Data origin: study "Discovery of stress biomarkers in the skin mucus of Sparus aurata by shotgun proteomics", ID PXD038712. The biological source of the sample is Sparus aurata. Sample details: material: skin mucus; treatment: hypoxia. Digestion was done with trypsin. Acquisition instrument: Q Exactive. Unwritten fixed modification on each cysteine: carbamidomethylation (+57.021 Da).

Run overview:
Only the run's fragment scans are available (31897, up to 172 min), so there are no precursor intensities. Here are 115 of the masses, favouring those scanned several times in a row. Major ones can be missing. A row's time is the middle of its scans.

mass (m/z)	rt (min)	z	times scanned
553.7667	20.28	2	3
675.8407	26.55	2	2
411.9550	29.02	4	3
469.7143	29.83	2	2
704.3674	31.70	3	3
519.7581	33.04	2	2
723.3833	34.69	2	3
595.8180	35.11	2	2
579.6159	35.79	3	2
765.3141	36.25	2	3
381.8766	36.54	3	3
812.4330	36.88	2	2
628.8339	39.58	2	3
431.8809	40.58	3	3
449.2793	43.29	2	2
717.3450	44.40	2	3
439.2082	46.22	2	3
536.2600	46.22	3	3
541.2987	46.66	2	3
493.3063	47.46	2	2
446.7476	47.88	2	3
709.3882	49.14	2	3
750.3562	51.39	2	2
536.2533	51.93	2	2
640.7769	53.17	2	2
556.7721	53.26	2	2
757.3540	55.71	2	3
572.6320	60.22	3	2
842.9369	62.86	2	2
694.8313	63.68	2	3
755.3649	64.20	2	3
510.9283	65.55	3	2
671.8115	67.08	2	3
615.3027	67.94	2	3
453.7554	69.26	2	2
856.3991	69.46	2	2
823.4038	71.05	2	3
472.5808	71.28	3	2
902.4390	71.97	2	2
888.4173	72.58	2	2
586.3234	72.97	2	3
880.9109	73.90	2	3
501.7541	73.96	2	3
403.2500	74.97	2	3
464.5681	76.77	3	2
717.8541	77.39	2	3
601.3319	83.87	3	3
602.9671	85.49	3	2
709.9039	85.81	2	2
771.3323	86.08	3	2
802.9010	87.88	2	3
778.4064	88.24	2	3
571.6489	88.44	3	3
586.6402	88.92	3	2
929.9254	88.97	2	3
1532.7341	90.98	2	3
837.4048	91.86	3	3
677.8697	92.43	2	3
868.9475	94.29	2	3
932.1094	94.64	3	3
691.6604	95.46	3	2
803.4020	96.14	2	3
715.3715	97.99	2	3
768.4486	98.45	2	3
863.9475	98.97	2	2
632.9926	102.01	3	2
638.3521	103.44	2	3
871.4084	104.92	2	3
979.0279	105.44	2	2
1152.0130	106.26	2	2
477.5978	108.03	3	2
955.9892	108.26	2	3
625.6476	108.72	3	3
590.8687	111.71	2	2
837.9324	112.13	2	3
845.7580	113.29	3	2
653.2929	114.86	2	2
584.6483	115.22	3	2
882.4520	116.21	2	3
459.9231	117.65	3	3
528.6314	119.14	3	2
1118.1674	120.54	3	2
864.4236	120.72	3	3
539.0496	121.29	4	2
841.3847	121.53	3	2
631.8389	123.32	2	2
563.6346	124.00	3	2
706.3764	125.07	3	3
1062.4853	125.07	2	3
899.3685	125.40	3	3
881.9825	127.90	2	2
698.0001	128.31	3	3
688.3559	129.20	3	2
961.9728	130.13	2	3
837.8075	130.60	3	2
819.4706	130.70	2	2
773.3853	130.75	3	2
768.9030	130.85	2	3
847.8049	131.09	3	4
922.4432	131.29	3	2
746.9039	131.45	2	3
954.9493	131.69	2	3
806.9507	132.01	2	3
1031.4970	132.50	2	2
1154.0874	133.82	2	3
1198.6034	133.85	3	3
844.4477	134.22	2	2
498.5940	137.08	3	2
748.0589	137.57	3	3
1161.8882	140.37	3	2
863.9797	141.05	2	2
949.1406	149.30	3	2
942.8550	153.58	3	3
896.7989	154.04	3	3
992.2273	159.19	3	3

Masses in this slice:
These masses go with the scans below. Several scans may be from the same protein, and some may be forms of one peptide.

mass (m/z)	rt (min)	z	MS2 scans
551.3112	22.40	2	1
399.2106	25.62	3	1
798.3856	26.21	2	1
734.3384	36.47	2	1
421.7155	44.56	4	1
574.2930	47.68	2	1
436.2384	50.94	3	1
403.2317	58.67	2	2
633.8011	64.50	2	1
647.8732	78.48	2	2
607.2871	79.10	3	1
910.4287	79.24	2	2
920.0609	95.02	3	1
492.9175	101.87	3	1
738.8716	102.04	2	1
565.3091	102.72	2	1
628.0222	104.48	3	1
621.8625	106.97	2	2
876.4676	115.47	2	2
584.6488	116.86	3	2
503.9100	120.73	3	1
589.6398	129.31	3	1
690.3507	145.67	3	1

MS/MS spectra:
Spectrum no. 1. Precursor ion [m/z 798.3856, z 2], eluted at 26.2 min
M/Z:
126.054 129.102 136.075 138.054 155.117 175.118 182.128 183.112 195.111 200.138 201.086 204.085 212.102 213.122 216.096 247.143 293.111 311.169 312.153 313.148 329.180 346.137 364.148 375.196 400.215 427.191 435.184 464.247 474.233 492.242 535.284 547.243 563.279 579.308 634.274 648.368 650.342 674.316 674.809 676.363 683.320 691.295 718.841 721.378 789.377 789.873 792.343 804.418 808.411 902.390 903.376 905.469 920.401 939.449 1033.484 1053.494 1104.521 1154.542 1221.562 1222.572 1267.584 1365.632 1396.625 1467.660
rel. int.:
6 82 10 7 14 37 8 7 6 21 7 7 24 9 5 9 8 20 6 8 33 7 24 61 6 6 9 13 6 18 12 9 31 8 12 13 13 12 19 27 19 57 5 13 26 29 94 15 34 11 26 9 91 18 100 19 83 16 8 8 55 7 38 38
ID: KAEYALQTGSGDAER
Probability: 0.99
From: Desmoplakin b (LOC115591463, A0A671W225)
Fragment matches:
m/z 175.118: y1
m/z 375.196: y3
m/z 547.243: y5
m/z 634.274: y6
m/z 691.295: y7
m/z 792.343: y8
m/z 920.401: y9
m/z 1033.484: y10
m/z 1104.521: y11
m/z 1267.584: y12
m/z 1396.625: y13
m/z 1467.660: y14
m/z 200.138: b2
m/z 329.180: b3
m/z 492.242: b4
m/z 563.279: b5
m/z 676.363: b6
m/z 804.418: b7
m/z 905.469: b8
m/z 1221.562: b12
m/z 902.390: y9-H2O
m/z 903.376: y9-NH3
m/z 182.128: b2-H2O
m/z 183.112: b2-NH3
m/z 311.169: b3-H2O
m/z 312.153: b3-NH3
m/z 474.233: b4-H2O
m/z 464.247: a4
m/z 535.284: a5
m/z 648.368: a6
m/z 789.377: p-H2O++
m/z 789.873: p-NH3++
m/z 201.086: AE internal
m/z 293.111: EY internal
m/z 346.137: AEY-H2O internal
m/z 364.148: AEY internal
m/z 400.215: LQTG internal
m/z 435.184: AEYA internal
m/z 136.075: immonium Y
m/z 1222.572: b12 iso1

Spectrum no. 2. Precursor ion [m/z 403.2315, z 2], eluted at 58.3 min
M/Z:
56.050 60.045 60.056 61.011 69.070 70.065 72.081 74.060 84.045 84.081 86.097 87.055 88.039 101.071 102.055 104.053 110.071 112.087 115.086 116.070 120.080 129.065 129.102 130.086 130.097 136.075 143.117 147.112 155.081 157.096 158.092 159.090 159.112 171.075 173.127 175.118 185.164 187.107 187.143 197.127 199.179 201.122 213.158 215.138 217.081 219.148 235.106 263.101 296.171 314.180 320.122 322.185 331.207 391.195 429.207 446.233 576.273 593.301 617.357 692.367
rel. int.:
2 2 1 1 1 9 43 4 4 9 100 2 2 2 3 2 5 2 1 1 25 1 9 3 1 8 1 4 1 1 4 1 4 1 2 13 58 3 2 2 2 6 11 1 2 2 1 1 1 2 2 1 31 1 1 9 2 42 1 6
ID: LVFDGVR
Probability: 0.95
From: Desmoplakin b (LOC115591463, A0A671W225)
Fragment matches:
m/z 175.118: y1
m/z 331.207: y3
m/z 446.233: y4
m/z 593.301: y5
m/z 692.367: y6
m/z 213.158: b2
m/z 158.092: y1-NH3
m/z 314.180: y3-NH3
m/z 429.207: y4-NH3
m/z 576.273: y5-NH3
m/z 185.164: a2
m/z 129.102: GV-CO internal
m/z 157.096: GV internal
m/z 235.106: FD-CO internal
m/z 263.101: FD internal
m/z 320.122: FDG internal
m/z 72.081: immonium V
m/z 86.097: immonium L/I
m/z 88.039: immonium D
m/z 112.087: immonium R-NH3
m/z 120.080: immonium F

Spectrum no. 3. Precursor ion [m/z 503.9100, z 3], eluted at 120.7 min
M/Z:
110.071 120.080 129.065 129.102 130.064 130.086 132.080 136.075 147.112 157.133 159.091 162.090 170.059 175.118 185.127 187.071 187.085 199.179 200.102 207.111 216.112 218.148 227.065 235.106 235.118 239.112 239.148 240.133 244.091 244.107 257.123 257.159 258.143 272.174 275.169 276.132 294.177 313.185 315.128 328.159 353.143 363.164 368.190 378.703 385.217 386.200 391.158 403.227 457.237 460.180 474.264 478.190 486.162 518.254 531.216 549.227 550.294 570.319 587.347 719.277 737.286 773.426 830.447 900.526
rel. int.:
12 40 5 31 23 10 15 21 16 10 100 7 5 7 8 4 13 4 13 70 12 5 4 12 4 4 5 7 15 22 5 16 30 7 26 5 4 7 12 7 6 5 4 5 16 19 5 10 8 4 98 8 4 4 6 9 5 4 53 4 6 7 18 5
ID: SFQDAMGWIAQQK
Probability: 0.99
From: Desmoplakin b (LOC115591463, A0A671W225)
Fragment matches:
m/z 147.112: y1
m/z 275.169: y2
m/z 403.227: y3
m/z 474.264: y4
m/z 587.347: y5
m/z 294.177: y5++
m/z 773.426: y6
m/z 830.447: y7
m/z 235.106: b2
m/z 363.164: b3
m/z 478.190: b4
m/z 549.227: b5
m/z 737.286: b7
m/z 129.102: y1-H2O
m/z 130.086: y1-NH3
m/z 257.159: y2-H2O
m/z 258.143: y2-NH3
m/z 385.217: y3-H2O
m/z 386.200: y3-NH3
m/z 457.237: y4-NH3
m/z 570.319: y5-NH3
m/z 378.703: y6-NH3++
m/z 460.180: b4-H2O
m/z 531.216: b5-H2O
m/z 719.277: b7-H2O
m/z 207.111: a2
m/z 157.133: IA-CO internal
m/z 185.127: IA internal
m/z 187.071: DA internal
m/z 200.102: AQ internal
m/z 216.112: GW-CO internal
m/z 244.091: QD internal
m/z 244.107: GW internal
m/z 257.123: QQ internal
m/z 276.132: FQ internal
m/z 313.185: IAQ internal
m/z 315.128: QDA internal
m/z 328.159: AQQ internal
m/z 391.158: FQD internal
m/z 120.080: immonium F
m/z 159.091: immonium W

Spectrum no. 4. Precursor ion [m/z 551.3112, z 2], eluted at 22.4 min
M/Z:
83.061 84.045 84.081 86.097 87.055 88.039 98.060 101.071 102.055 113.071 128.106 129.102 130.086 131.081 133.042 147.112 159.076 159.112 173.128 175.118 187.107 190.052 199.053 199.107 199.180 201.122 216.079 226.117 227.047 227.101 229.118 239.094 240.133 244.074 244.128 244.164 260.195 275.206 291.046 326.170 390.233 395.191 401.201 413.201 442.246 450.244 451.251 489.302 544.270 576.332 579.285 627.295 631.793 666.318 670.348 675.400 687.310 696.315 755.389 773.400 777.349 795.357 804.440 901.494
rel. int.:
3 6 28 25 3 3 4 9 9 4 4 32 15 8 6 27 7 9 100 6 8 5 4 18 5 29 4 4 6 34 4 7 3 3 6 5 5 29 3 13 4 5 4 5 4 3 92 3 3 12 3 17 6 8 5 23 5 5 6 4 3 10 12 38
ID: TVPEVSVDKK
Probability: 0.99
From: Desmoplakin b (LOC115591463, A0A671W225)
Fragment matches:
m/z 147.112: y1
m/z 275.206: y2
m/z 390.233: y3
m/z 489.302: y4
m/z 576.332: y5
m/z 675.400: y6
m/z 804.440: y7
m/z 901.494: y8
m/z 451.251: y8++
m/z 201.122: b2
m/z 129.102: y1-H2O
m/z 130.086: y1-NH3
m/z 442.246: y8-H2O++
m/z 173.128: a2
m/z 159.112: VS-CO internal
m/z 187.107: VS internal
m/z 199.107: PE-CO internal
m/z 227.101: PE internal
m/z 229.118: EV internal
m/z 244.128: DK internal
m/z 326.170: VPE internal
m/z 401.201: VSVD internal
m/z 413.201: PEVS internal
m/z 627.295: PEVSVD internal
m/z 84.045: immonium E-H2O
m/z 84.081: immonium K-NH3
m/z 88.039: immonium D
m/z 102.055: immonium E

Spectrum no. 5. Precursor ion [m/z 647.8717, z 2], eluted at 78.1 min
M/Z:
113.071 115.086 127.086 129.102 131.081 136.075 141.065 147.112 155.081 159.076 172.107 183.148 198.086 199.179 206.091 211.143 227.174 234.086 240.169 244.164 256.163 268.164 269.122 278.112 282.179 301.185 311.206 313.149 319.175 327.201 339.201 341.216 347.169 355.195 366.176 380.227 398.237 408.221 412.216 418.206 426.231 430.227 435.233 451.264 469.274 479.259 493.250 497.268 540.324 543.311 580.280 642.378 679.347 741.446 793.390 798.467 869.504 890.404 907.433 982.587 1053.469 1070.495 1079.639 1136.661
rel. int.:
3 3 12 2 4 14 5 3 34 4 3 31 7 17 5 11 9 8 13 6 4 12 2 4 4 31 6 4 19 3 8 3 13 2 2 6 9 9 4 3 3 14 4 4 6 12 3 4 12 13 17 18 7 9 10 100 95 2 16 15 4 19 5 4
ID: GTGPIAGVVIEGPK
Probability: 0.99
From: Desmoplakin b (LOC115591463, A0A671W225)
Fragment matches:
m/z 147.112: y1
m/z 244.164: y2
m/z 301.185: y3
m/z 430.227: y4
m/z 543.311: y5
m/z 642.378: y6
m/z 741.446: y7
m/z 798.467: y8
m/z 869.504: y9
m/z 982.587: y10
m/z 1079.639: y11
m/z 540.324: y11++
m/z 1136.661: y12
m/z 159.076: b2
m/z 313.149: b4
m/z 426.231: b5
m/z 497.268: b6
m/z 129.102: y1-H2O
m/z 412.216: y4-H2O
m/z 141.065: b2-H2O
m/z 198.086: b3-H2O
m/z 408.221: b5-H2O
m/z 479.259: b6-H2O
m/z 131.081: a2
m/z 398.237: a5
m/z 469.274: a6
m/z 127.086: GP-CO internal
m/z 155.081: GP internal
m/z 183.148: PI-CO internal
m/z 211.143: PI internal
m/z 256.163: GVV internal
m/z 268.164: GPI internal
m/z 282.179: PIA internal
m/z 327.201: AGVV internal
m/z 339.201: GPIA internal
m/z 341.216: IAGV internal
Probably mixed in: LLYNNVSNFGR, charge 2, m/z 648.84; its peaks: b2 227.174, y4 493.250, y5 580.280, y6 679.347, y7 793.390, y8 907.433, y9 1070.495

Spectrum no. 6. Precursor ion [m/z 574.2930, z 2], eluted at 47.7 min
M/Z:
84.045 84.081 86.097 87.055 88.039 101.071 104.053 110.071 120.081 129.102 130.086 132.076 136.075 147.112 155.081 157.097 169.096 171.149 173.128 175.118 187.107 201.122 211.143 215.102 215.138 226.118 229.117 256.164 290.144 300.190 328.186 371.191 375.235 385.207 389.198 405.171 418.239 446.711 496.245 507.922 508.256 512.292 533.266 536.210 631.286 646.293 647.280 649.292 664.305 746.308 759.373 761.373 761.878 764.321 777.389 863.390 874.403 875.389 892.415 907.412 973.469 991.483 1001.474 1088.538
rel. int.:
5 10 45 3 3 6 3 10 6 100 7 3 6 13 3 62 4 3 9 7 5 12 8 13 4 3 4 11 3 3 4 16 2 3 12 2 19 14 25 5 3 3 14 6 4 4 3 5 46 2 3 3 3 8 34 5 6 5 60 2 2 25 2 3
ID: GVVDIMDRDK
Probability: 0.99
From: Desmoplakin b (LOC115591463, A0A671W225)
Fragment matches:
m/z 147.112: y1
m/z 418.239: y3
m/z 533.266: y4
m/z 664.305: y5
m/z 777.389: y6
m/z 389.198: y6++
m/z 892.415: y7
m/z 446.711: y7++
m/z 991.483: y8
m/z 496.245: y8++
m/z 157.097: b2
m/z 256.164: b3
m/z 371.191: b4
m/z 1001.474: b9
m/z 130.086: y1-NH3
m/z 646.293: y5-H2O
m/z 647.280: y5-NH3
m/z 759.373: y6-H2O
m/z 874.403: y7-H2O
m/z 875.389: y7-NH3
m/z 973.469: y8-H2O
m/z 129.102: a2
m/z 187.107: VD-CO internal
m/z 201.122: DI-CO internal
m/z 215.102: VD internal
m/z 229.117: DI internal
m/z 328.186: VDI internal
m/z 84.081: immonium K-NH3
m/z 86.097: immonium L/I
m/z 88.039: immonium D
m/z 104.053: immonium M

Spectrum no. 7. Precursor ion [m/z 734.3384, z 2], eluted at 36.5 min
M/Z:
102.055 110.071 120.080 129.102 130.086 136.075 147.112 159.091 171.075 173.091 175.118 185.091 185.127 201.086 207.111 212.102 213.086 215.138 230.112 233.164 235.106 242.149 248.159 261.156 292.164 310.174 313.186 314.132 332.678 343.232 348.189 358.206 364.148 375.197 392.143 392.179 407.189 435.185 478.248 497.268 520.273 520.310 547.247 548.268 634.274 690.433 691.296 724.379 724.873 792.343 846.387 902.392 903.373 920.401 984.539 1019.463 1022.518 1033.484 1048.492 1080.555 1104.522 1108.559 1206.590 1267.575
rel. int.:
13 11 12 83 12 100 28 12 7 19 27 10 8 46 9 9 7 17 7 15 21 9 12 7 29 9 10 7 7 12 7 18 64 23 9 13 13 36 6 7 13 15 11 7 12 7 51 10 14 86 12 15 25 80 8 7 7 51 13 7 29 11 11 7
Against scan 1, this peptide measures about 128.09 Da lighter. Shared peaks include scan 1's y5, y6, y7, y8, y9, y10, y11 and y12. Shifted by that mass: that scan's b3 to 201.086 (b2 here), b4 to 364.148 (b3 here), b5 to 435.185 (b4 here), b6 to 548.268 (b5 here).
ID: AEYALQTGSGDAER
Probability: 0.99
From: Desmoplakin b (LOC115591463, A0A671W225)
Fragment matches:
m/z 175.118: y1
m/z 375.197: y3
m/z 547.247: y5
m/z 634.274: y6
m/z 691.296: y7
m/z 792.343: y8
m/z 920.401: y9
m/z 1033.484: y10
m/z 1104.522: y11
m/z 1267.575: y12
m/z 201.086: b2
m/z 364.148: b3
m/z 435.185: b4
m/z 548.268: b5
m/z 902.392: y9-H2O
m/z 903.373: y9-NH3
m/z 173.091: a2
m/z 407.189: a4
m/z 520.273: a5
m/z 185.127: AL internal
m/z 207.111: YA-CO internal
m/z 212.102: QT-H2O internal
m/z 230.112: QT internal
m/z 235.106: YA internal
m/z 242.149: LQ internal
m/z 313.186: ALQ internal
m/z 348.189: YAL internal
m/z 102.055: immonium E
m/z 136.075: immonium Y

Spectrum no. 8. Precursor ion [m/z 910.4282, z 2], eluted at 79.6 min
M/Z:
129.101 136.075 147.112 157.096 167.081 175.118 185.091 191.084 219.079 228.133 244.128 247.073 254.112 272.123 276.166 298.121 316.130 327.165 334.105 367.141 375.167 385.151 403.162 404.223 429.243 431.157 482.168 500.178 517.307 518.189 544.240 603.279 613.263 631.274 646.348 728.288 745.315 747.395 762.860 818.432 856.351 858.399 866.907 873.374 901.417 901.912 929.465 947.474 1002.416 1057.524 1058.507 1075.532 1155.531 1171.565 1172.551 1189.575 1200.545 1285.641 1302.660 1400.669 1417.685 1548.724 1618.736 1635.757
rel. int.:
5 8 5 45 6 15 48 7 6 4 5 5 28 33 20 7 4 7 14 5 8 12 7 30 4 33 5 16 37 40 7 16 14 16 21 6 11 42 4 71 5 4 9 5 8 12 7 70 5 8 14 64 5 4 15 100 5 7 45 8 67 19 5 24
ID: SPSMDLNQEATELQTR
Probability: 0.99
From: Desmoplakin b (LOC115591463, A0A671W225)
Fragment matches:
m/z 175.118: y1
m/z 276.166: y2
m/z 404.223: y3
m/z 517.307: y4
m/z 646.348: y5
m/z 747.395: y6
m/z 818.432: y7
m/z 947.474: y8
m/z 1075.532: y9
m/z 1189.575: y10
m/z 1302.660: y11
m/z 1417.685: y12
m/z 1548.724: y13
m/z 1635.757: y14
m/z 866.907: y15++
m/z 185.091: b2
m/z 272.123: b3
m/z 403.162: b4
m/z 518.189: b5
m/z 631.274: b6
m/z 745.315: b7
m/z 873.374: b8
m/z 1002.416: b9
m/z 929.465: y8-H2O
m/z 1057.524: y9-H2O
m/z 1058.507: y9-NH3
m/z 1171.565: y10-H2O
m/z 1172.551: y10-NH3
m/z 1285.641: y11-NH3
m/z 1400.669: y12-NH3
m/z 1618.736: y14-NH3
m/z 858.399: y15-NH3++
m/z 167.081: b2-H2O
m/z 254.112: b3-H2O
m/z 385.151: b4-H2O
m/z 500.178: b5-H2O
m/z 613.263: b6-H2O
m/z 728.288: b7-NH3
m/z 856.351: b8-NH3
m/z 157.096: a2
m/z 244.128: a3
m/z 375.167: a4
m/z 603.279: a6
m/z 901.417: p-H2O++
m/z 901.912: p-NH3++
m/z 191.084: SM-CO internal
m/z 219.079: SM internal
m/z 228.133: LN internal
m/z 247.073: MD internal
m/z 298.121: PSM-H2O internal
m/z 316.130: PSM internal
m/z 334.105: SMD internal
m/z 431.157: PSMD internal
m/z 544.240: PSMDL internal

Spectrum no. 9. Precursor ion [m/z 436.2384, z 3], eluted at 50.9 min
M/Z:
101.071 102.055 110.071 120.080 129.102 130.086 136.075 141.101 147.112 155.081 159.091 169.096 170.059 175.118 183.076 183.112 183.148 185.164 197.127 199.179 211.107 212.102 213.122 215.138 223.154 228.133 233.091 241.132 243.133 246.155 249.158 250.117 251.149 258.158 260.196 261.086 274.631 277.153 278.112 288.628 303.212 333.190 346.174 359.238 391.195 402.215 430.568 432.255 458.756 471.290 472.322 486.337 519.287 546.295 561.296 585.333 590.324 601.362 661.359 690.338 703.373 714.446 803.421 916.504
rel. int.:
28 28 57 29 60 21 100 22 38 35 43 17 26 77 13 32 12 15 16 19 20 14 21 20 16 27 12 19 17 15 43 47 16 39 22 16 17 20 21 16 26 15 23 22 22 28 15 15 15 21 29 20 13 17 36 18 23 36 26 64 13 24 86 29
ID: LNYLLEEEKR
Probability: 0.99
From: Desmoplakin b (LOC115591463, A0A671W225)
Fragment matches:
m/z 175.118: y1
m/z 303.212: y2
m/z 432.255: y3
m/z 561.296: y4
m/z 690.338: y5
m/z 803.421: y6
m/z 402.215: y6++
m/z 916.504: y7
m/z 458.756: y7++
m/z 228.133: b2
m/z 391.195: b3
m/z 211.107: b2-NH3
m/z 102.055: immonium E
m/z 136.075: immonium Y

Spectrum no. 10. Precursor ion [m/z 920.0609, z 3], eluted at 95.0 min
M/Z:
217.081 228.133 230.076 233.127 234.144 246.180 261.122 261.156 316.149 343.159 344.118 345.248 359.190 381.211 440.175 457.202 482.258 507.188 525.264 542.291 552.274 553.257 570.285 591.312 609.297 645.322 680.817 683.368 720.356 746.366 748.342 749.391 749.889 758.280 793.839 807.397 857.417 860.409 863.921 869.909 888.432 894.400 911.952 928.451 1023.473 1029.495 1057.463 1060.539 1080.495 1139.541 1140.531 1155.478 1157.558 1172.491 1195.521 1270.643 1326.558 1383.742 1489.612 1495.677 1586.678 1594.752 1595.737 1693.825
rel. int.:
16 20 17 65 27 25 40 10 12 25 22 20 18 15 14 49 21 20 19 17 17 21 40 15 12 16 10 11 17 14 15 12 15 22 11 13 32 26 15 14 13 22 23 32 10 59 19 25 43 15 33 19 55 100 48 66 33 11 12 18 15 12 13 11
ID: SEVVHGGGNGYDPYMDGYNTYTFSK
Probability: 0.99
From: Desmoplakin b (LOC115591463, A0A671W225)
Fragment matches:
m/z 234.144: y2
m/z 381.211: y3
m/z 482.258: y4
m/z 645.322: y5
m/z 746.366: y6
m/z 860.409: y7
m/z 1023.473: y8
m/z 1080.495: y9
m/z 1195.521: y10
m/z 1326.558: y11
m/z 1489.612: y12
m/z 1586.678: y13
m/z 793.839: y13++
m/z 217.081: b2
m/z 316.149: b3
m/z 552.274: b5
m/z 609.297: b6
m/z 894.400: b10
m/z 1057.463: b11
m/z 1172.491: b12
m/z 507.188: DPYM internal

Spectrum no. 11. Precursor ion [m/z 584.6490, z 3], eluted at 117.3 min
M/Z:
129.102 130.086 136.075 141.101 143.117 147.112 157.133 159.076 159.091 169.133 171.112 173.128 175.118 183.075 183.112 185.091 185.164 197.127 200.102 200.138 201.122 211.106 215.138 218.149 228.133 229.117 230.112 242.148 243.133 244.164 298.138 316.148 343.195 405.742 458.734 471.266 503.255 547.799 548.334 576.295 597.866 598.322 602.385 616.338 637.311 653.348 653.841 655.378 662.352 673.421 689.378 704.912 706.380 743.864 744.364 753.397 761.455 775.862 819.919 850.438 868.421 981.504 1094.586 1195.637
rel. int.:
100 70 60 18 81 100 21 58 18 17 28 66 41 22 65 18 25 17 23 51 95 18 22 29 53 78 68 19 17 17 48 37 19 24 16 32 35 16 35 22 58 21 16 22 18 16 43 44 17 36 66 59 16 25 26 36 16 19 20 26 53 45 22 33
ID: IDSIQTLIDHINNQK
Probability: 0.99
From: Desmoplakin b (LOC115591463, A0A671W225)
Fragment matches:
m/z 147.112: y1
m/z 503.255: y4
m/z 616.338: y5
m/z 753.397: y6
m/z 868.421: y7
m/z 981.504: y8
m/z 1094.586: y9
m/z 547.799: y9++
m/z 1195.637: y10
m/z 598.322: y10++
m/z 662.352: y11++
m/z 819.919: y14++
m/z 229.117: b2
m/z 316.148: b3
m/z 129.102: y1-H2O
m/z 130.086: y1-NH3
m/z 653.348: y11-H2O++
m/z 653.841: y11-NH3++
m/z 211.106: b2-H2O
m/z 298.138: b3-H2O
m/z 201.122: a2
m/z 343.195: IQT internal

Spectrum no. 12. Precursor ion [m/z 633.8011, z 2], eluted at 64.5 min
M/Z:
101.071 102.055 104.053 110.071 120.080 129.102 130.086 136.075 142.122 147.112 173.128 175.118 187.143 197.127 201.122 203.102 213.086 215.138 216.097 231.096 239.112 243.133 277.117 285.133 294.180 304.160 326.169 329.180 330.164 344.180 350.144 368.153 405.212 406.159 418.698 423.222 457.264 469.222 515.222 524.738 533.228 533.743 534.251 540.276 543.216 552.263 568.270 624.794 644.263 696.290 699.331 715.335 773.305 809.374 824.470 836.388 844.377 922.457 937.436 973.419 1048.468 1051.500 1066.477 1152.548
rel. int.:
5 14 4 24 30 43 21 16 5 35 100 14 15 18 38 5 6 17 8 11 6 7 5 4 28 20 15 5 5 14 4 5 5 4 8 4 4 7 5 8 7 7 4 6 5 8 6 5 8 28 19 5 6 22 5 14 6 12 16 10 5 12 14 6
ID: SLETHFEEFK
Probability: 0.99
From: Desmoplakin b (LOC115591463, A0A671W225)
Fragment matches:
m/z 147.112: y1
m/z 294.180: y2
m/z 423.222: y3
m/z 552.263: y4
m/z 699.331: y5
m/z 836.388: y6
m/z 418.698: y6++
m/z 937.436: y7
m/z 469.222: y7++
m/z 1066.477: y8
m/z 533.743: y8++
m/z 201.122: b2
m/z 330.164: b3
m/z 568.270: b5
m/z 715.335: b6
m/z 844.377: b7
m/z 973.419: b8
m/z 129.102: y1-H2O
m/z 130.086: y1-NH3
m/z 405.212: y3-H2O
m/z 534.251: y4-H2O
m/z 1048.468: y8-H2O
m/z 524.738: y8-H2O++
m/z 173.128: a2
m/z 540.276: a5
m/z 624.794: p-H2O++
m/z 203.102: ET-CO internal
m/z 213.086: ET-H2O internal
m/z 215.138: LE-CO internal
m/z 231.096: ET internal
m/z 239.112: TH internal
m/z 243.133: LE internal
m/z 277.117: FE internal
m/z 285.133: HF internal
m/z 326.169: LET-H2O internal
m/z 344.180: LET internal
m/z 350.144: ETH-H2O internal
m/z 368.153: ETH internal
m/z 406.159: FEE internal
m/z 515.222: ETHF internal
m/z 543.216: HFEE internal
m/z 102.055: immonium E
m/z 110.071: immonium H
m/z 120.080: immonium F

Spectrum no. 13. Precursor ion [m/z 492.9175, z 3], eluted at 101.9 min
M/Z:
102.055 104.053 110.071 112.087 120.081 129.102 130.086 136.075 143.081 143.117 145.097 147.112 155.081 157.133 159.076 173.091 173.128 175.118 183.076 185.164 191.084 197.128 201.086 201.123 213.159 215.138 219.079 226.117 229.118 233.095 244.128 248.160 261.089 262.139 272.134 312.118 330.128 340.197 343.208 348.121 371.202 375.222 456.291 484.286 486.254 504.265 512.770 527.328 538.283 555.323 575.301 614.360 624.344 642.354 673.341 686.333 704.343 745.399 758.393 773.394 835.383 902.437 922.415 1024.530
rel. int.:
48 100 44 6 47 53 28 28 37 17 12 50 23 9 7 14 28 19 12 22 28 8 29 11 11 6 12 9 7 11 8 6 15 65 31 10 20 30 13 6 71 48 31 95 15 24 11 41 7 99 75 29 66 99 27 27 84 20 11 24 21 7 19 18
ID: RDVLASMEAELDK
Probability: 0.99
From: Desmoplakin b (LOC115591463, A0A671W225)
Fragment matches:
m/z 147.112: y1
m/z 262.139: y2
m/z 375.222: y3
m/z 504.265: y4
m/z 575.301: y5
m/z 704.343: y6
m/z 835.383: y7
m/z 922.415: y8
m/z 272.134: b2
m/z 371.202: b3
m/z 484.286: b4
m/z 555.323: b5
m/z 642.354: b6
m/z 773.394: b7
m/z 902.437: b8
m/z 129.102: y1-H2O
m/z 130.086: y1-NH3
m/z 244.128: y2-H2O
m/z 486.254: y4-H2O
m/z 686.333: y6-H2O
m/z 624.344: b6-H2O
m/z 343.208: a3
m/z 456.291: a4
m/z 527.328: a5
m/z 614.360: a6
m/z 745.399: a7
m/z 159.076: AS internal
m/z 173.091: EA-CO internal
m/z 183.076: EA-H2O internal
m/z 185.164: VL-CO internal
m/z 191.084: SM-CO internal
m/z 201.086: EA internal
m/z 201.123: LD-CO internal
m/z 213.159: VL internal
m/z 219.079: SM internal
m/z 229.118: LD internal
m/z 233.095: ME-CO internal
m/z 261.089: ME internal
m/z 312.118: EAE-H2O internal
m/z 330.128: EAE internal
m/z 348.121: SME internal
m/z 102.055: immonium E
m/z 104.053: immonium M
m/z 112.087: immonium R-NH3

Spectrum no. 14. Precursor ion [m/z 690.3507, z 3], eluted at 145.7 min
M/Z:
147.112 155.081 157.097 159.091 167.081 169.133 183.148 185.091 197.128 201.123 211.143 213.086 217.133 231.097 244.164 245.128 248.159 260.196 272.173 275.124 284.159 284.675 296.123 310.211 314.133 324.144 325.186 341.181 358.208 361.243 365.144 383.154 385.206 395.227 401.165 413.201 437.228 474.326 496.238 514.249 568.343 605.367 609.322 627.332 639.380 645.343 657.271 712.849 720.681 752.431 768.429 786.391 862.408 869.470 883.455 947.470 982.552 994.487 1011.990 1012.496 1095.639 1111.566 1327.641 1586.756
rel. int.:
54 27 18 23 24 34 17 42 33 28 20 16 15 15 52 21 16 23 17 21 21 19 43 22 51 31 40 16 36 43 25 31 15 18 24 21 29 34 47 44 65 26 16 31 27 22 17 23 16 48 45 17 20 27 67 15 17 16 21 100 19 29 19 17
ID: ETTSLLPSEVEDYMLTLK
Probability: 0.99
From: Desmoplakin b (LOC115591463, A0A671W225)
Fragment matches:
m/z 147.112: y1
m/z 260.196: y2
m/z 361.243: y3
m/z 474.326: y4
m/z 605.367: y5
m/z 768.429: y6
m/z 883.455: y7
m/z 1012.496: y8
m/z 1111.566: y9
m/z 1327.641: y11
m/z 712.849: y12++
m/z 231.097: b2
m/z 645.343: b6
m/z 994.487: y8-H2O
m/z 213.086: b2-H2O
m/z 314.133: b3-H2O
m/z 401.165: b4-H2O
m/z 514.249: b5-H2O
m/z 627.332: b6-H2O
m/z 413.201: PSEV internal
m/z 657.271: PSEVED internal
Probably mixed in: IWHHTFYNELRVAPEEHPVLLTEAPLNPK, charge 5, m/z 690.97; its peaks: y2 244.164, y3 358.208, b3 437.228, y5 568.343, y6 639.380, y8 869.470, y9 982.552, y10 1095.639

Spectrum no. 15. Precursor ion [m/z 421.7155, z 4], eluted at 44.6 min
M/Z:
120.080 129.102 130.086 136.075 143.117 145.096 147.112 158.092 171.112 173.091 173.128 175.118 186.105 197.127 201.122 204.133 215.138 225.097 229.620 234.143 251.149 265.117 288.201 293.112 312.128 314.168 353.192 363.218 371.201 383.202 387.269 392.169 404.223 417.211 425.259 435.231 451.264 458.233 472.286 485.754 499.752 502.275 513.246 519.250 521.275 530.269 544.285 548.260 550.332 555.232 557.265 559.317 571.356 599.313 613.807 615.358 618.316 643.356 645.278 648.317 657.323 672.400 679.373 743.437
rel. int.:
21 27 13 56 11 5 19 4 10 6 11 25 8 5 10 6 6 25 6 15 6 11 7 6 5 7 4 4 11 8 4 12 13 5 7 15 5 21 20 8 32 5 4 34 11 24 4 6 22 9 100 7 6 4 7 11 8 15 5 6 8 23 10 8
ID: DRAQRLEEDLSHSK
Probability: 0.99
From: Desmoplakin b (LOC115591463, A0A671W225)
Fragment matches:
m/z 147.112: y1
m/z 234.143: y2
m/z 371.201: y3
m/z 186.105: y3++
m/z 458.233: y4
m/z 229.620: y4++
m/z 314.168: b5++
m/z 435.231: b7++
m/z 499.752: b8++
m/z 557.265: b9++
m/z 613.807: b10++
m/z 657.323: b11++
m/z 513.246: b13+++
m/z 129.102: y1-H2O
m/z 130.086: y1-NH3
m/z 353.192: y3-H2O
m/z 548.260: b9-H2O++
m/z 648.317: b11-H2O++
m/z 417.211: p-H2O++++
m/z 312.128: SHS internal

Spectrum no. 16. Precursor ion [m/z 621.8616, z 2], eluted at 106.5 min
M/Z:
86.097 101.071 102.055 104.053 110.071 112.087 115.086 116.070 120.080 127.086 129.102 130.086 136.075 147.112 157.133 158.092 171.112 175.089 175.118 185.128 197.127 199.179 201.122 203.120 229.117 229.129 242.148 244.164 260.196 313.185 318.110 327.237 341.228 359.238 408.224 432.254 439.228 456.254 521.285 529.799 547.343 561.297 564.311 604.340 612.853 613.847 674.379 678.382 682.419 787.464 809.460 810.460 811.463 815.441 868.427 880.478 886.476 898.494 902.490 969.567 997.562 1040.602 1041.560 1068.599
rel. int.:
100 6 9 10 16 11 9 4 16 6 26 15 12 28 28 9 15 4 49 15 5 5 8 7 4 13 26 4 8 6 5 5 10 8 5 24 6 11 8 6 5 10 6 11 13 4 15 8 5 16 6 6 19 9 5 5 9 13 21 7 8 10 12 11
ID: ALRDLLESVAR
Probability: 0.99
From: Desmoplakin b (LOC115591463, A0A671W225)
Fragment matches:
m/z 175.118: y1
m/z 432.254: y4
m/z 561.297: y5
m/z 674.379: y6
m/z 787.464: y7
m/z 902.490: y8
m/z 529.799: y9++
m/z 185.128: b2
m/z 341.228: b3
m/z 456.254: b4
m/z 682.419: b6
m/z 811.463: b7
m/z 898.494: b8
m/z 997.562: b9
m/z 1068.599: b10
m/z 158.092: y1-NH3
m/z 229.129: y2-NH3
m/z 1041.560: y9-NH3
m/z 521.285: y9-NH3++
m/z 439.228: b4-NH3
m/z 880.478: b8-H2O
m/z 157.133: a2
m/z 969.567: a9
m/z 1040.602: a10
m/z 612.853: p-H2O++
m/z 171.112: VA internal
m/z 201.122: DL-CO internal
m/z 229.117: DL internal
m/z 86.097: immonium L/I
m/z 102.055: immonium E
m/z 112.087: immonium R-NH3

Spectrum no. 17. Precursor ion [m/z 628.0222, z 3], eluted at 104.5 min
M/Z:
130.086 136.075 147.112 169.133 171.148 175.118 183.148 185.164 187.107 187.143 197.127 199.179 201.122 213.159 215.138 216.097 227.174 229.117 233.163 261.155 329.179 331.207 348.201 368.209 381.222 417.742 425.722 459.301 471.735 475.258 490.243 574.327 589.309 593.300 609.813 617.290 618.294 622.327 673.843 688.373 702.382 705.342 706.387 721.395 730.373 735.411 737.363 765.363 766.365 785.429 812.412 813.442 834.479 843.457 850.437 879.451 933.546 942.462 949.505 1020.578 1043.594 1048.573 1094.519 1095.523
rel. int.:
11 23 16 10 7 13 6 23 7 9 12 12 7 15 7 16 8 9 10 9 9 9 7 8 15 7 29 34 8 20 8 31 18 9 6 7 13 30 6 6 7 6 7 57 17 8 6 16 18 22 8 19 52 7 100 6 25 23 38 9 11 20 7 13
ID: AREPPALDVVIFDGVRK
Probability: 0.99
From: Desmoplakin b (LOC115591463, A0A671W225)
Fragment matches:
m/z 147.112: y1
m/z 459.301: y4
m/z 574.327: y5
m/z 721.395: y6
m/z 834.479: y7
m/z 417.742: y7++
m/z 933.546: y8
m/z 622.327: b6
m/z 735.411: b7
m/z 368.209: b7++
m/z 850.437: b8
m/z 425.722: b8++
m/z 949.505: b9
m/z 475.258: b9++
m/z 1048.573: b10
m/z 130.086: y1-NH3
m/z 1020.578: a10
m/z 185.164: VI-CO internal
m/z 201.122: LD-CO internal
m/z 213.159: VI internal
m/z 229.117: LD internal
Probably mixed in: LPAGEYVIVPSTFEPHK, charge 3, m/z 628.67; its peaks: y3 381.222, b7 730.373, b8 843.457, y8 942.462

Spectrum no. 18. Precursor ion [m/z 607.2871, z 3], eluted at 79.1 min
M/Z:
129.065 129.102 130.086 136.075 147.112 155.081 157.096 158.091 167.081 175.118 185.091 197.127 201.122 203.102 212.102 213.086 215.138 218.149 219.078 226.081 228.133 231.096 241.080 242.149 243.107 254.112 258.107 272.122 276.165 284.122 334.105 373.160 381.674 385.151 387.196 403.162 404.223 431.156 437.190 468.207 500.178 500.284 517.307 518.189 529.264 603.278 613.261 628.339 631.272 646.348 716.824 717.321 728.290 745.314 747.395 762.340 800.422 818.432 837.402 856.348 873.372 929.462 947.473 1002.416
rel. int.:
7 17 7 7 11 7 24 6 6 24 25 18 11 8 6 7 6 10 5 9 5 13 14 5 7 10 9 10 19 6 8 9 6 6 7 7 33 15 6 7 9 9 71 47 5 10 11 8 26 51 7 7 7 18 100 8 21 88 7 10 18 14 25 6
Same neutral mass as scan 8, in a different charge state. Shared peaks include scan 8's y1, y2, y3, y4, y5, y6, y7 and y8.
ID: SPSMDLNQEATELQTR
Probability: 0.95
From: Desmoplakin b (LOC115591463, A0A671W225)
Fragment matches:
m/z 175.118: y1
m/z 276.165: y2
m/z 404.223: y3
m/z 517.307: y4
m/z 646.348: y5
m/z 747.395: y6
m/z 818.432: y7
m/z 947.473: y8
m/z 185.091: b2
m/z 272.122: b3
m/z 403.162: b4
m/z 518.189: b5
m/z 631.272: b6
m/z 745.314: b7
m/z 873.372: b8
m/z 1002.416: b9
m/z 158.091: y1-NH3
m/z 387.196: y3-NH3
m/z 500.284: y4-NH3
m/z 628.339: y5-H2O
m/z 800.422: y7-H2O
m/z 929.462: y8-H2O
m/z 529.264: y9-H2O++
m/z 167.081: b2-H2O
m/z 254.112: b3-H2O
m/z 385.151: b4-H2O
m/z 500.178: b5-H2O
m/z 613.261: b6-H2O
m/z 728.290: b7-NH3
m/z 856.348: b8-NH3
m/z 157.096: a2
m/z 603.278: a6
m/z 717.321: a7
m/z 203.102: TE-CO internal
m/z 213.086: TE-H2O internal
m/z 219.078: SM internal
m/z 228.133: LN internal
m/z 231.096: TE internal
m/z 242.149: LQ internal
m/z 243.107: NQ internal
m/z 258.107: QE internal
m/z 334.105: SMD internal
m/z 431.156: PSMD internal

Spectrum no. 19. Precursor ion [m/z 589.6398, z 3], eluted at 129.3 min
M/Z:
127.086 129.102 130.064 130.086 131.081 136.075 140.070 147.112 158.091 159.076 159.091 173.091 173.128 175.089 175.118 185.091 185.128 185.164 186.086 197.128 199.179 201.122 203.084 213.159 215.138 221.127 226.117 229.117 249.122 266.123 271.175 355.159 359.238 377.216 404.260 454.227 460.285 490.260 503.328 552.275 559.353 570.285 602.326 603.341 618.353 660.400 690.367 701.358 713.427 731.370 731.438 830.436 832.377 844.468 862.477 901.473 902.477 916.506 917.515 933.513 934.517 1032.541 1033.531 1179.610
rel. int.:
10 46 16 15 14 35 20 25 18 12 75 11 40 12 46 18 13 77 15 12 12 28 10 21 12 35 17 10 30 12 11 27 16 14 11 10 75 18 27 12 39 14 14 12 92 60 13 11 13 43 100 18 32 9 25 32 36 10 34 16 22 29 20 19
ID: QTSASLFDWIDVTRK
Probability: 0.99
From: Desmoplakin b (LOC115591463, A0A671W225)
Fragment matches:
m/z 147.112: y1
m/z 404.260: y3
m/z 503.328: y4
m/z 618.353: y5
m/z 731.438: y6
m/z 917.515: y7
m/z 1032.541: y8
m/z 1179.610: y9
m/z 690.367: y11++
m/z 129.102: y1-H2O
m/z 130.086: y1-NH3
m/z 713.427: y6-H2O
m/z 570.285: b6-H2O
m/z 832.377: b8-H2O
m/z 159.091: immonium W
Probably mixed in: KFTPQEVAMATVTALR, charge 3, m/z 588.32; its peaks: y1 175.118, y3 359.238, b3 377.216, y4 460.285, y5 559.353, b5 602.326, y6 660.400, b6 731.370, b7 830.436, y8 862.477, b8 901.473, y9 933.513

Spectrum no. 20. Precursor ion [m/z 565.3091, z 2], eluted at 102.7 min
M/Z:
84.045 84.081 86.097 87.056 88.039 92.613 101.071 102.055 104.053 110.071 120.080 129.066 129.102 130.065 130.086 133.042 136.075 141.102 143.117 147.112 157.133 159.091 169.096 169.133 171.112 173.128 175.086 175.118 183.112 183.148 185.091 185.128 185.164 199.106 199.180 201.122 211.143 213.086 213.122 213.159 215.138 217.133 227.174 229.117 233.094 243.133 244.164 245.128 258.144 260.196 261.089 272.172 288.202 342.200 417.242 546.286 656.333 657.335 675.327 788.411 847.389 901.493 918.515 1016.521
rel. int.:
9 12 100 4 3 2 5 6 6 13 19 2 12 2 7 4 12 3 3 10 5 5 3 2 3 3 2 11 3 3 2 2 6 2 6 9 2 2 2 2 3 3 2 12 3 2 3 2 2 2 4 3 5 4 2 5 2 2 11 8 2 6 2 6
ID: IDLLEEELR
Probability: 0.99
From: Desmoplakin b (LOC115591463, A0A671W225)
Fragment matches:
m/z 175.118: y1
m/z 288.202: y2
m/z 417.242: y3
m/z 546.286: y4
m/z 675.327: y5
m/z 788.411: y6
m/z 901.493: y7
m/z 1016.521: y8
m/z 229.117: b2
m/z 342.200: b3
m/z 201.122: a2
m/z 199.180: LL-CO internal
m/z 215.138: LE-CO internal
m/z 227.174: LL internal
m/z 243.133: LE internal
m/z 84.045: immonium E-H2O
m/z 86.097: immonium L/I
m/z 88.039: immonium D
m/z 102.055: immonium E

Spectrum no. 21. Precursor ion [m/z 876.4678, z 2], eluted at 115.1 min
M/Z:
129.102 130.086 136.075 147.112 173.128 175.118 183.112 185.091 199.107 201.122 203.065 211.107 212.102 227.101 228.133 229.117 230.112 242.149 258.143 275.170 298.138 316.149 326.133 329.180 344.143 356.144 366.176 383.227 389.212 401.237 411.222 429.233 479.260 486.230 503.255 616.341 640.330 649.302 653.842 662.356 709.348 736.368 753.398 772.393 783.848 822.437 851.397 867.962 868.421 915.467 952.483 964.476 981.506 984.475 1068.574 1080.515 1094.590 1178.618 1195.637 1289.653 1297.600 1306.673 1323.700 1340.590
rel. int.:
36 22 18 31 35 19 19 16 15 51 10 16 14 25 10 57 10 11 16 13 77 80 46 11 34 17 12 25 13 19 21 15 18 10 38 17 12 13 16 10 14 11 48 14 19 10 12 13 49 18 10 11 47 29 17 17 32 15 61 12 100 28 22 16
The same neutral mass as scan 11, in a different charge state, but 2 min earlier. The peaks in common include that scan's y4, y5, y6, y7, y8, y9, y10 and y11++.
ID: IDSIQTLIDHINNQK
Probability: 0.99
From: Desmoplakin b (LOC115591463, A0A671W225)
Fragment matches:
m/z 147.112: y1
m/z 275.170: y2
m/z 389.212: y3
m/z 503.255: y4
m/z 616.341: y5
m/z 753.398: y6
m/z 868.421: y7
m/z 981.506: y8
m/z 1094.590: y9
m/z 1195.637: y10
m/z 1323.700: y11
m/z 662.356: y11++
m/z 229.117: b2
m/z 316.149: b3
m/z 429.233: b4
m/z 129.102: y1-H2O
m/z 130.086: y1-NH3
m/z 258.143: y2-NH3
m/z 486.230: y4-NH3
m/z 736.368: y6-NH3
m/z 851.397: y7-NH3
m/z 964.476: y8-NH3
m/z 1178.618: y10-NH3
m/z 1306.673: y11-NH3
m/z 653.842: y11-NH3++
m/z 211.107: b2-H2O
m/z 298.138: b3-H2O
m/z 411.222: b4-H2O
m/z 640.330: b6-H2O
m/z 201.122: a2
m/z 401.237: a4
m/z 203.065: DS internal
m/z 212.102: QT-H2O internal
m/z 228.133: IN internal
m/z 230.112: QT internal
m/z 242.149: IQ internal
m/z 329.180: SIQ internal
m/z 366.176: IDH internal
m/z 479.260: LIDH internal

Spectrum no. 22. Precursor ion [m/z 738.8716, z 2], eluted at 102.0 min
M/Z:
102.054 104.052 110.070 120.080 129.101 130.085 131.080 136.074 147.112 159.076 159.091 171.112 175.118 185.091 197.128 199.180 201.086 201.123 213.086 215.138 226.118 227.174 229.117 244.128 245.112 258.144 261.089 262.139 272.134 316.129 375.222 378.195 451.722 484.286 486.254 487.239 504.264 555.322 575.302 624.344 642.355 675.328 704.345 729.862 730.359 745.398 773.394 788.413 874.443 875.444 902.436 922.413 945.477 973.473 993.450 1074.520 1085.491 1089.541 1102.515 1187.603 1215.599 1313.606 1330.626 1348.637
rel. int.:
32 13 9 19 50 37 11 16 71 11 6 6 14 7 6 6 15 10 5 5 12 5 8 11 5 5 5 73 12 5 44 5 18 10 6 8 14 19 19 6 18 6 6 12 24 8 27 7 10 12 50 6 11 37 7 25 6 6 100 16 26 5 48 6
Same neutral mass as scan 13, in a different charge state and at about the same time. Shared peaks include scan 13's b8, y1, y2, y3, y4, y5, y6 and y8.
ID: RDVLASMEAELDK
Probability: 0.99
From: Desmoplakin b (LOC115591463, A0A671W225)
Fragment matches:
m/z 147.112: y1
m/z 262.139: y2
m/z 375.222: y3
m/z 504.264: y4
m/z 575.302: y5
m/z 704.345: y6
m/z 922.413: y8
m/z 993.450: y9
m/z 272.134: b2
m/z 484.286: b4
m/z 555.322: b5
m/z 642.355: b6
m/z 773.394: b7
m/z 902.436: b8
m/z 451.722: b8++
m/z 973.473: b9
m/z 487.239: b9++
m/z 1102.515: b10
m/z 1215.599: b11
m/z 1330.626: b12
m/z 129.101: y1-H2O
m/z 130.085: y1-NH3
m/z 244.128: y2-H2O
m/z 245.112: y2-NH3
m/z 486.254: y4-H2O
m/z 1187.603: y11-H2O
m/z 624.344: b6-H2O
m/z 378.195: b7-H2O++
m/z 1085.491: b10-NH3
m/z 1313.606: b12-NH3
m/z 745.398: a7
m/z 874.443: a8
m/z 945.477: a9
m/z 1074.520: a10
m/z 729.862: p-H2O++
m/z 730.359: p-NH3++
m/z 131.080: AS-CO internal
m/z 159.076: AS internal
m/z 201.086: EA internal
m/z 201.123: LD-CO internal
m/z 229.117: LD internal
m/z 261.089: ME internal
m/z 102.054: immonium E
m/z 104.052: immonium M
m/z 875.444: a8 iso1

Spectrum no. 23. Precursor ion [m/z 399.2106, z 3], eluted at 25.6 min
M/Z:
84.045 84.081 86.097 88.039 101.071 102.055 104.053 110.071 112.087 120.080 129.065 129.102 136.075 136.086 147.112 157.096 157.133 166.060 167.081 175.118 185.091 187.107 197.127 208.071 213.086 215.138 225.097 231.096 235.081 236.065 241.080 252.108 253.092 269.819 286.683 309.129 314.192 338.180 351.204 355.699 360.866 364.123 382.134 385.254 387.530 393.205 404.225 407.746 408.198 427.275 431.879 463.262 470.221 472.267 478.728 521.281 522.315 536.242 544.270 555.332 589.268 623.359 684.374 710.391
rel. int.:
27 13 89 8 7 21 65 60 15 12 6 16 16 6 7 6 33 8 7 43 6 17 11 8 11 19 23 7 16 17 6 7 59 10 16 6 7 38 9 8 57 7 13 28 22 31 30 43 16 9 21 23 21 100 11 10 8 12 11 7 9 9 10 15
ID: DHEIEQLRR
Probability: 0.99
From: Desmoplakin b (LOC115591463, A0A671W225)
Fragment matches:
m/z 175.118: y1
m/z 286.683: y4++
m/z 351.204: y5++
m/z 407.746: y6++
m/z 472.267: y7++
m/z 360.866: y8+++
m/z 253.092: b2
m/z 382.134: b3
m/z 314.192: y2-NH3
m/z 427.275: y3-NH3
m/z 555.332: y4-NH3
m/z 684.374: y5-NH3
m/z 463.262: y7-H2O++
m/z 235.081: b2-H2O
m/z 364.123: b3-H2O
m/z 88.039: a1
m/z 225.097: a2
m/z 393.205: p-H2O+++
m/z 84.045: immonium E-H2O
m/z 86.097: immonium L/I
m/z 101.071: immonium Q
m/z 102.055: immonium E
m/z 110.071: immonium H
m/z 112.087: immonium R-NH3

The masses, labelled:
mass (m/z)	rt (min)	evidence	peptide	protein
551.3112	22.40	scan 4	TVPEVSVDKK	Desmoplakin b (A0A671W225)
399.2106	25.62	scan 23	DHEIEQLRR	Desmoplakin b (A0A671W225)
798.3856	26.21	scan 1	KAEYALQTGSGDAER	Desmoplakin b (A0A671W225)
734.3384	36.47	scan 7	AEYALQTGSGDAER	Desmoplakin b (A0A671W225)
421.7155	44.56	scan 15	DRAQRLEEDLSHSK	Desmoplakin b (A0A671W225)
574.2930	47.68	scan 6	GVVDIMDRDK	Desmoplakin b (A0A671W225)
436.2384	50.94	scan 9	LNYLLEEEKR	Desmoplakin b (A0A671W225)
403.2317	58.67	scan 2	LVFDGVR	Desmoplakin b (A0A671W225)
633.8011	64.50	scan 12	SLETHFEEFK	Desmoplakin b (A0A671W225)
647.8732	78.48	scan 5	GTGPIAGVVIEGPK	Desmoplakin b (A0A671W225)
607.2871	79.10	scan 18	SPSMDLNQEATELQTR	Desmoplakin b (A0A671W225)
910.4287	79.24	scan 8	SPSMDLNQEATELQTR	Desmoplakin b (A0A671W225)
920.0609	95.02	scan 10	SEVVHGGGNGYDPYMDGYNTYTFSK	Desmoplakin b (A0A671W225)
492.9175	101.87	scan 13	RDVLASMEAELDK	Desmoplakin b (A0A671W225)
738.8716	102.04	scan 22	RDVLASMEAELDK	Desmoplakin b (A0A671W225)
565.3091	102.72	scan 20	IDLLEEELR	Desmoplakin b (A0A671W225)
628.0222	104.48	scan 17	AREPPALDVVIFDGVRK	Desmoplakin b (A0A671W225)
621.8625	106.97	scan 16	ALRDLLESVAR	Desmoplakin b (A0A671W225)
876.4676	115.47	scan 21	IDSIQTLIDHINNQK	Desmoplakin b (A0A671W225)
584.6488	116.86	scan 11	IDSIQTLIDHINNQK	Desmoplakin b (A0A671W225)
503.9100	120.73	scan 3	SFQDAMGWIAQQK	Desmoplakin b (A0A671W225)
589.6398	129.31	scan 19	QTSASLFDWIDVTRK	Desmoplakin b (A0A671W225)
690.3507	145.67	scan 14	ETTSLLPSEVEDYMLTLK	Desmoplakin b (A0A671W225)

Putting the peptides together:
- Scans 1, 2, 3, 4, 5, 6, 7, 8, 9, 10, 11, 12, 13, 14, 15, 16, 17, 18, 19, 20, 21, 22 and 23: 20 peptides of Desmoplakin b (LOC115591463, A0A671W225). These scans cover residues 33-57, 125-139, 209-221, 608-617, 864-874, 890-907, 917-929, 988-1002, 1012-1026, 1082-1097, 1129-1137, 1209-1218, 1263-1271, 1323-1336, 1437-1453, 1494-1507, 1699-1705, 1733-1742 and 1809-1818 of its 4676 residues.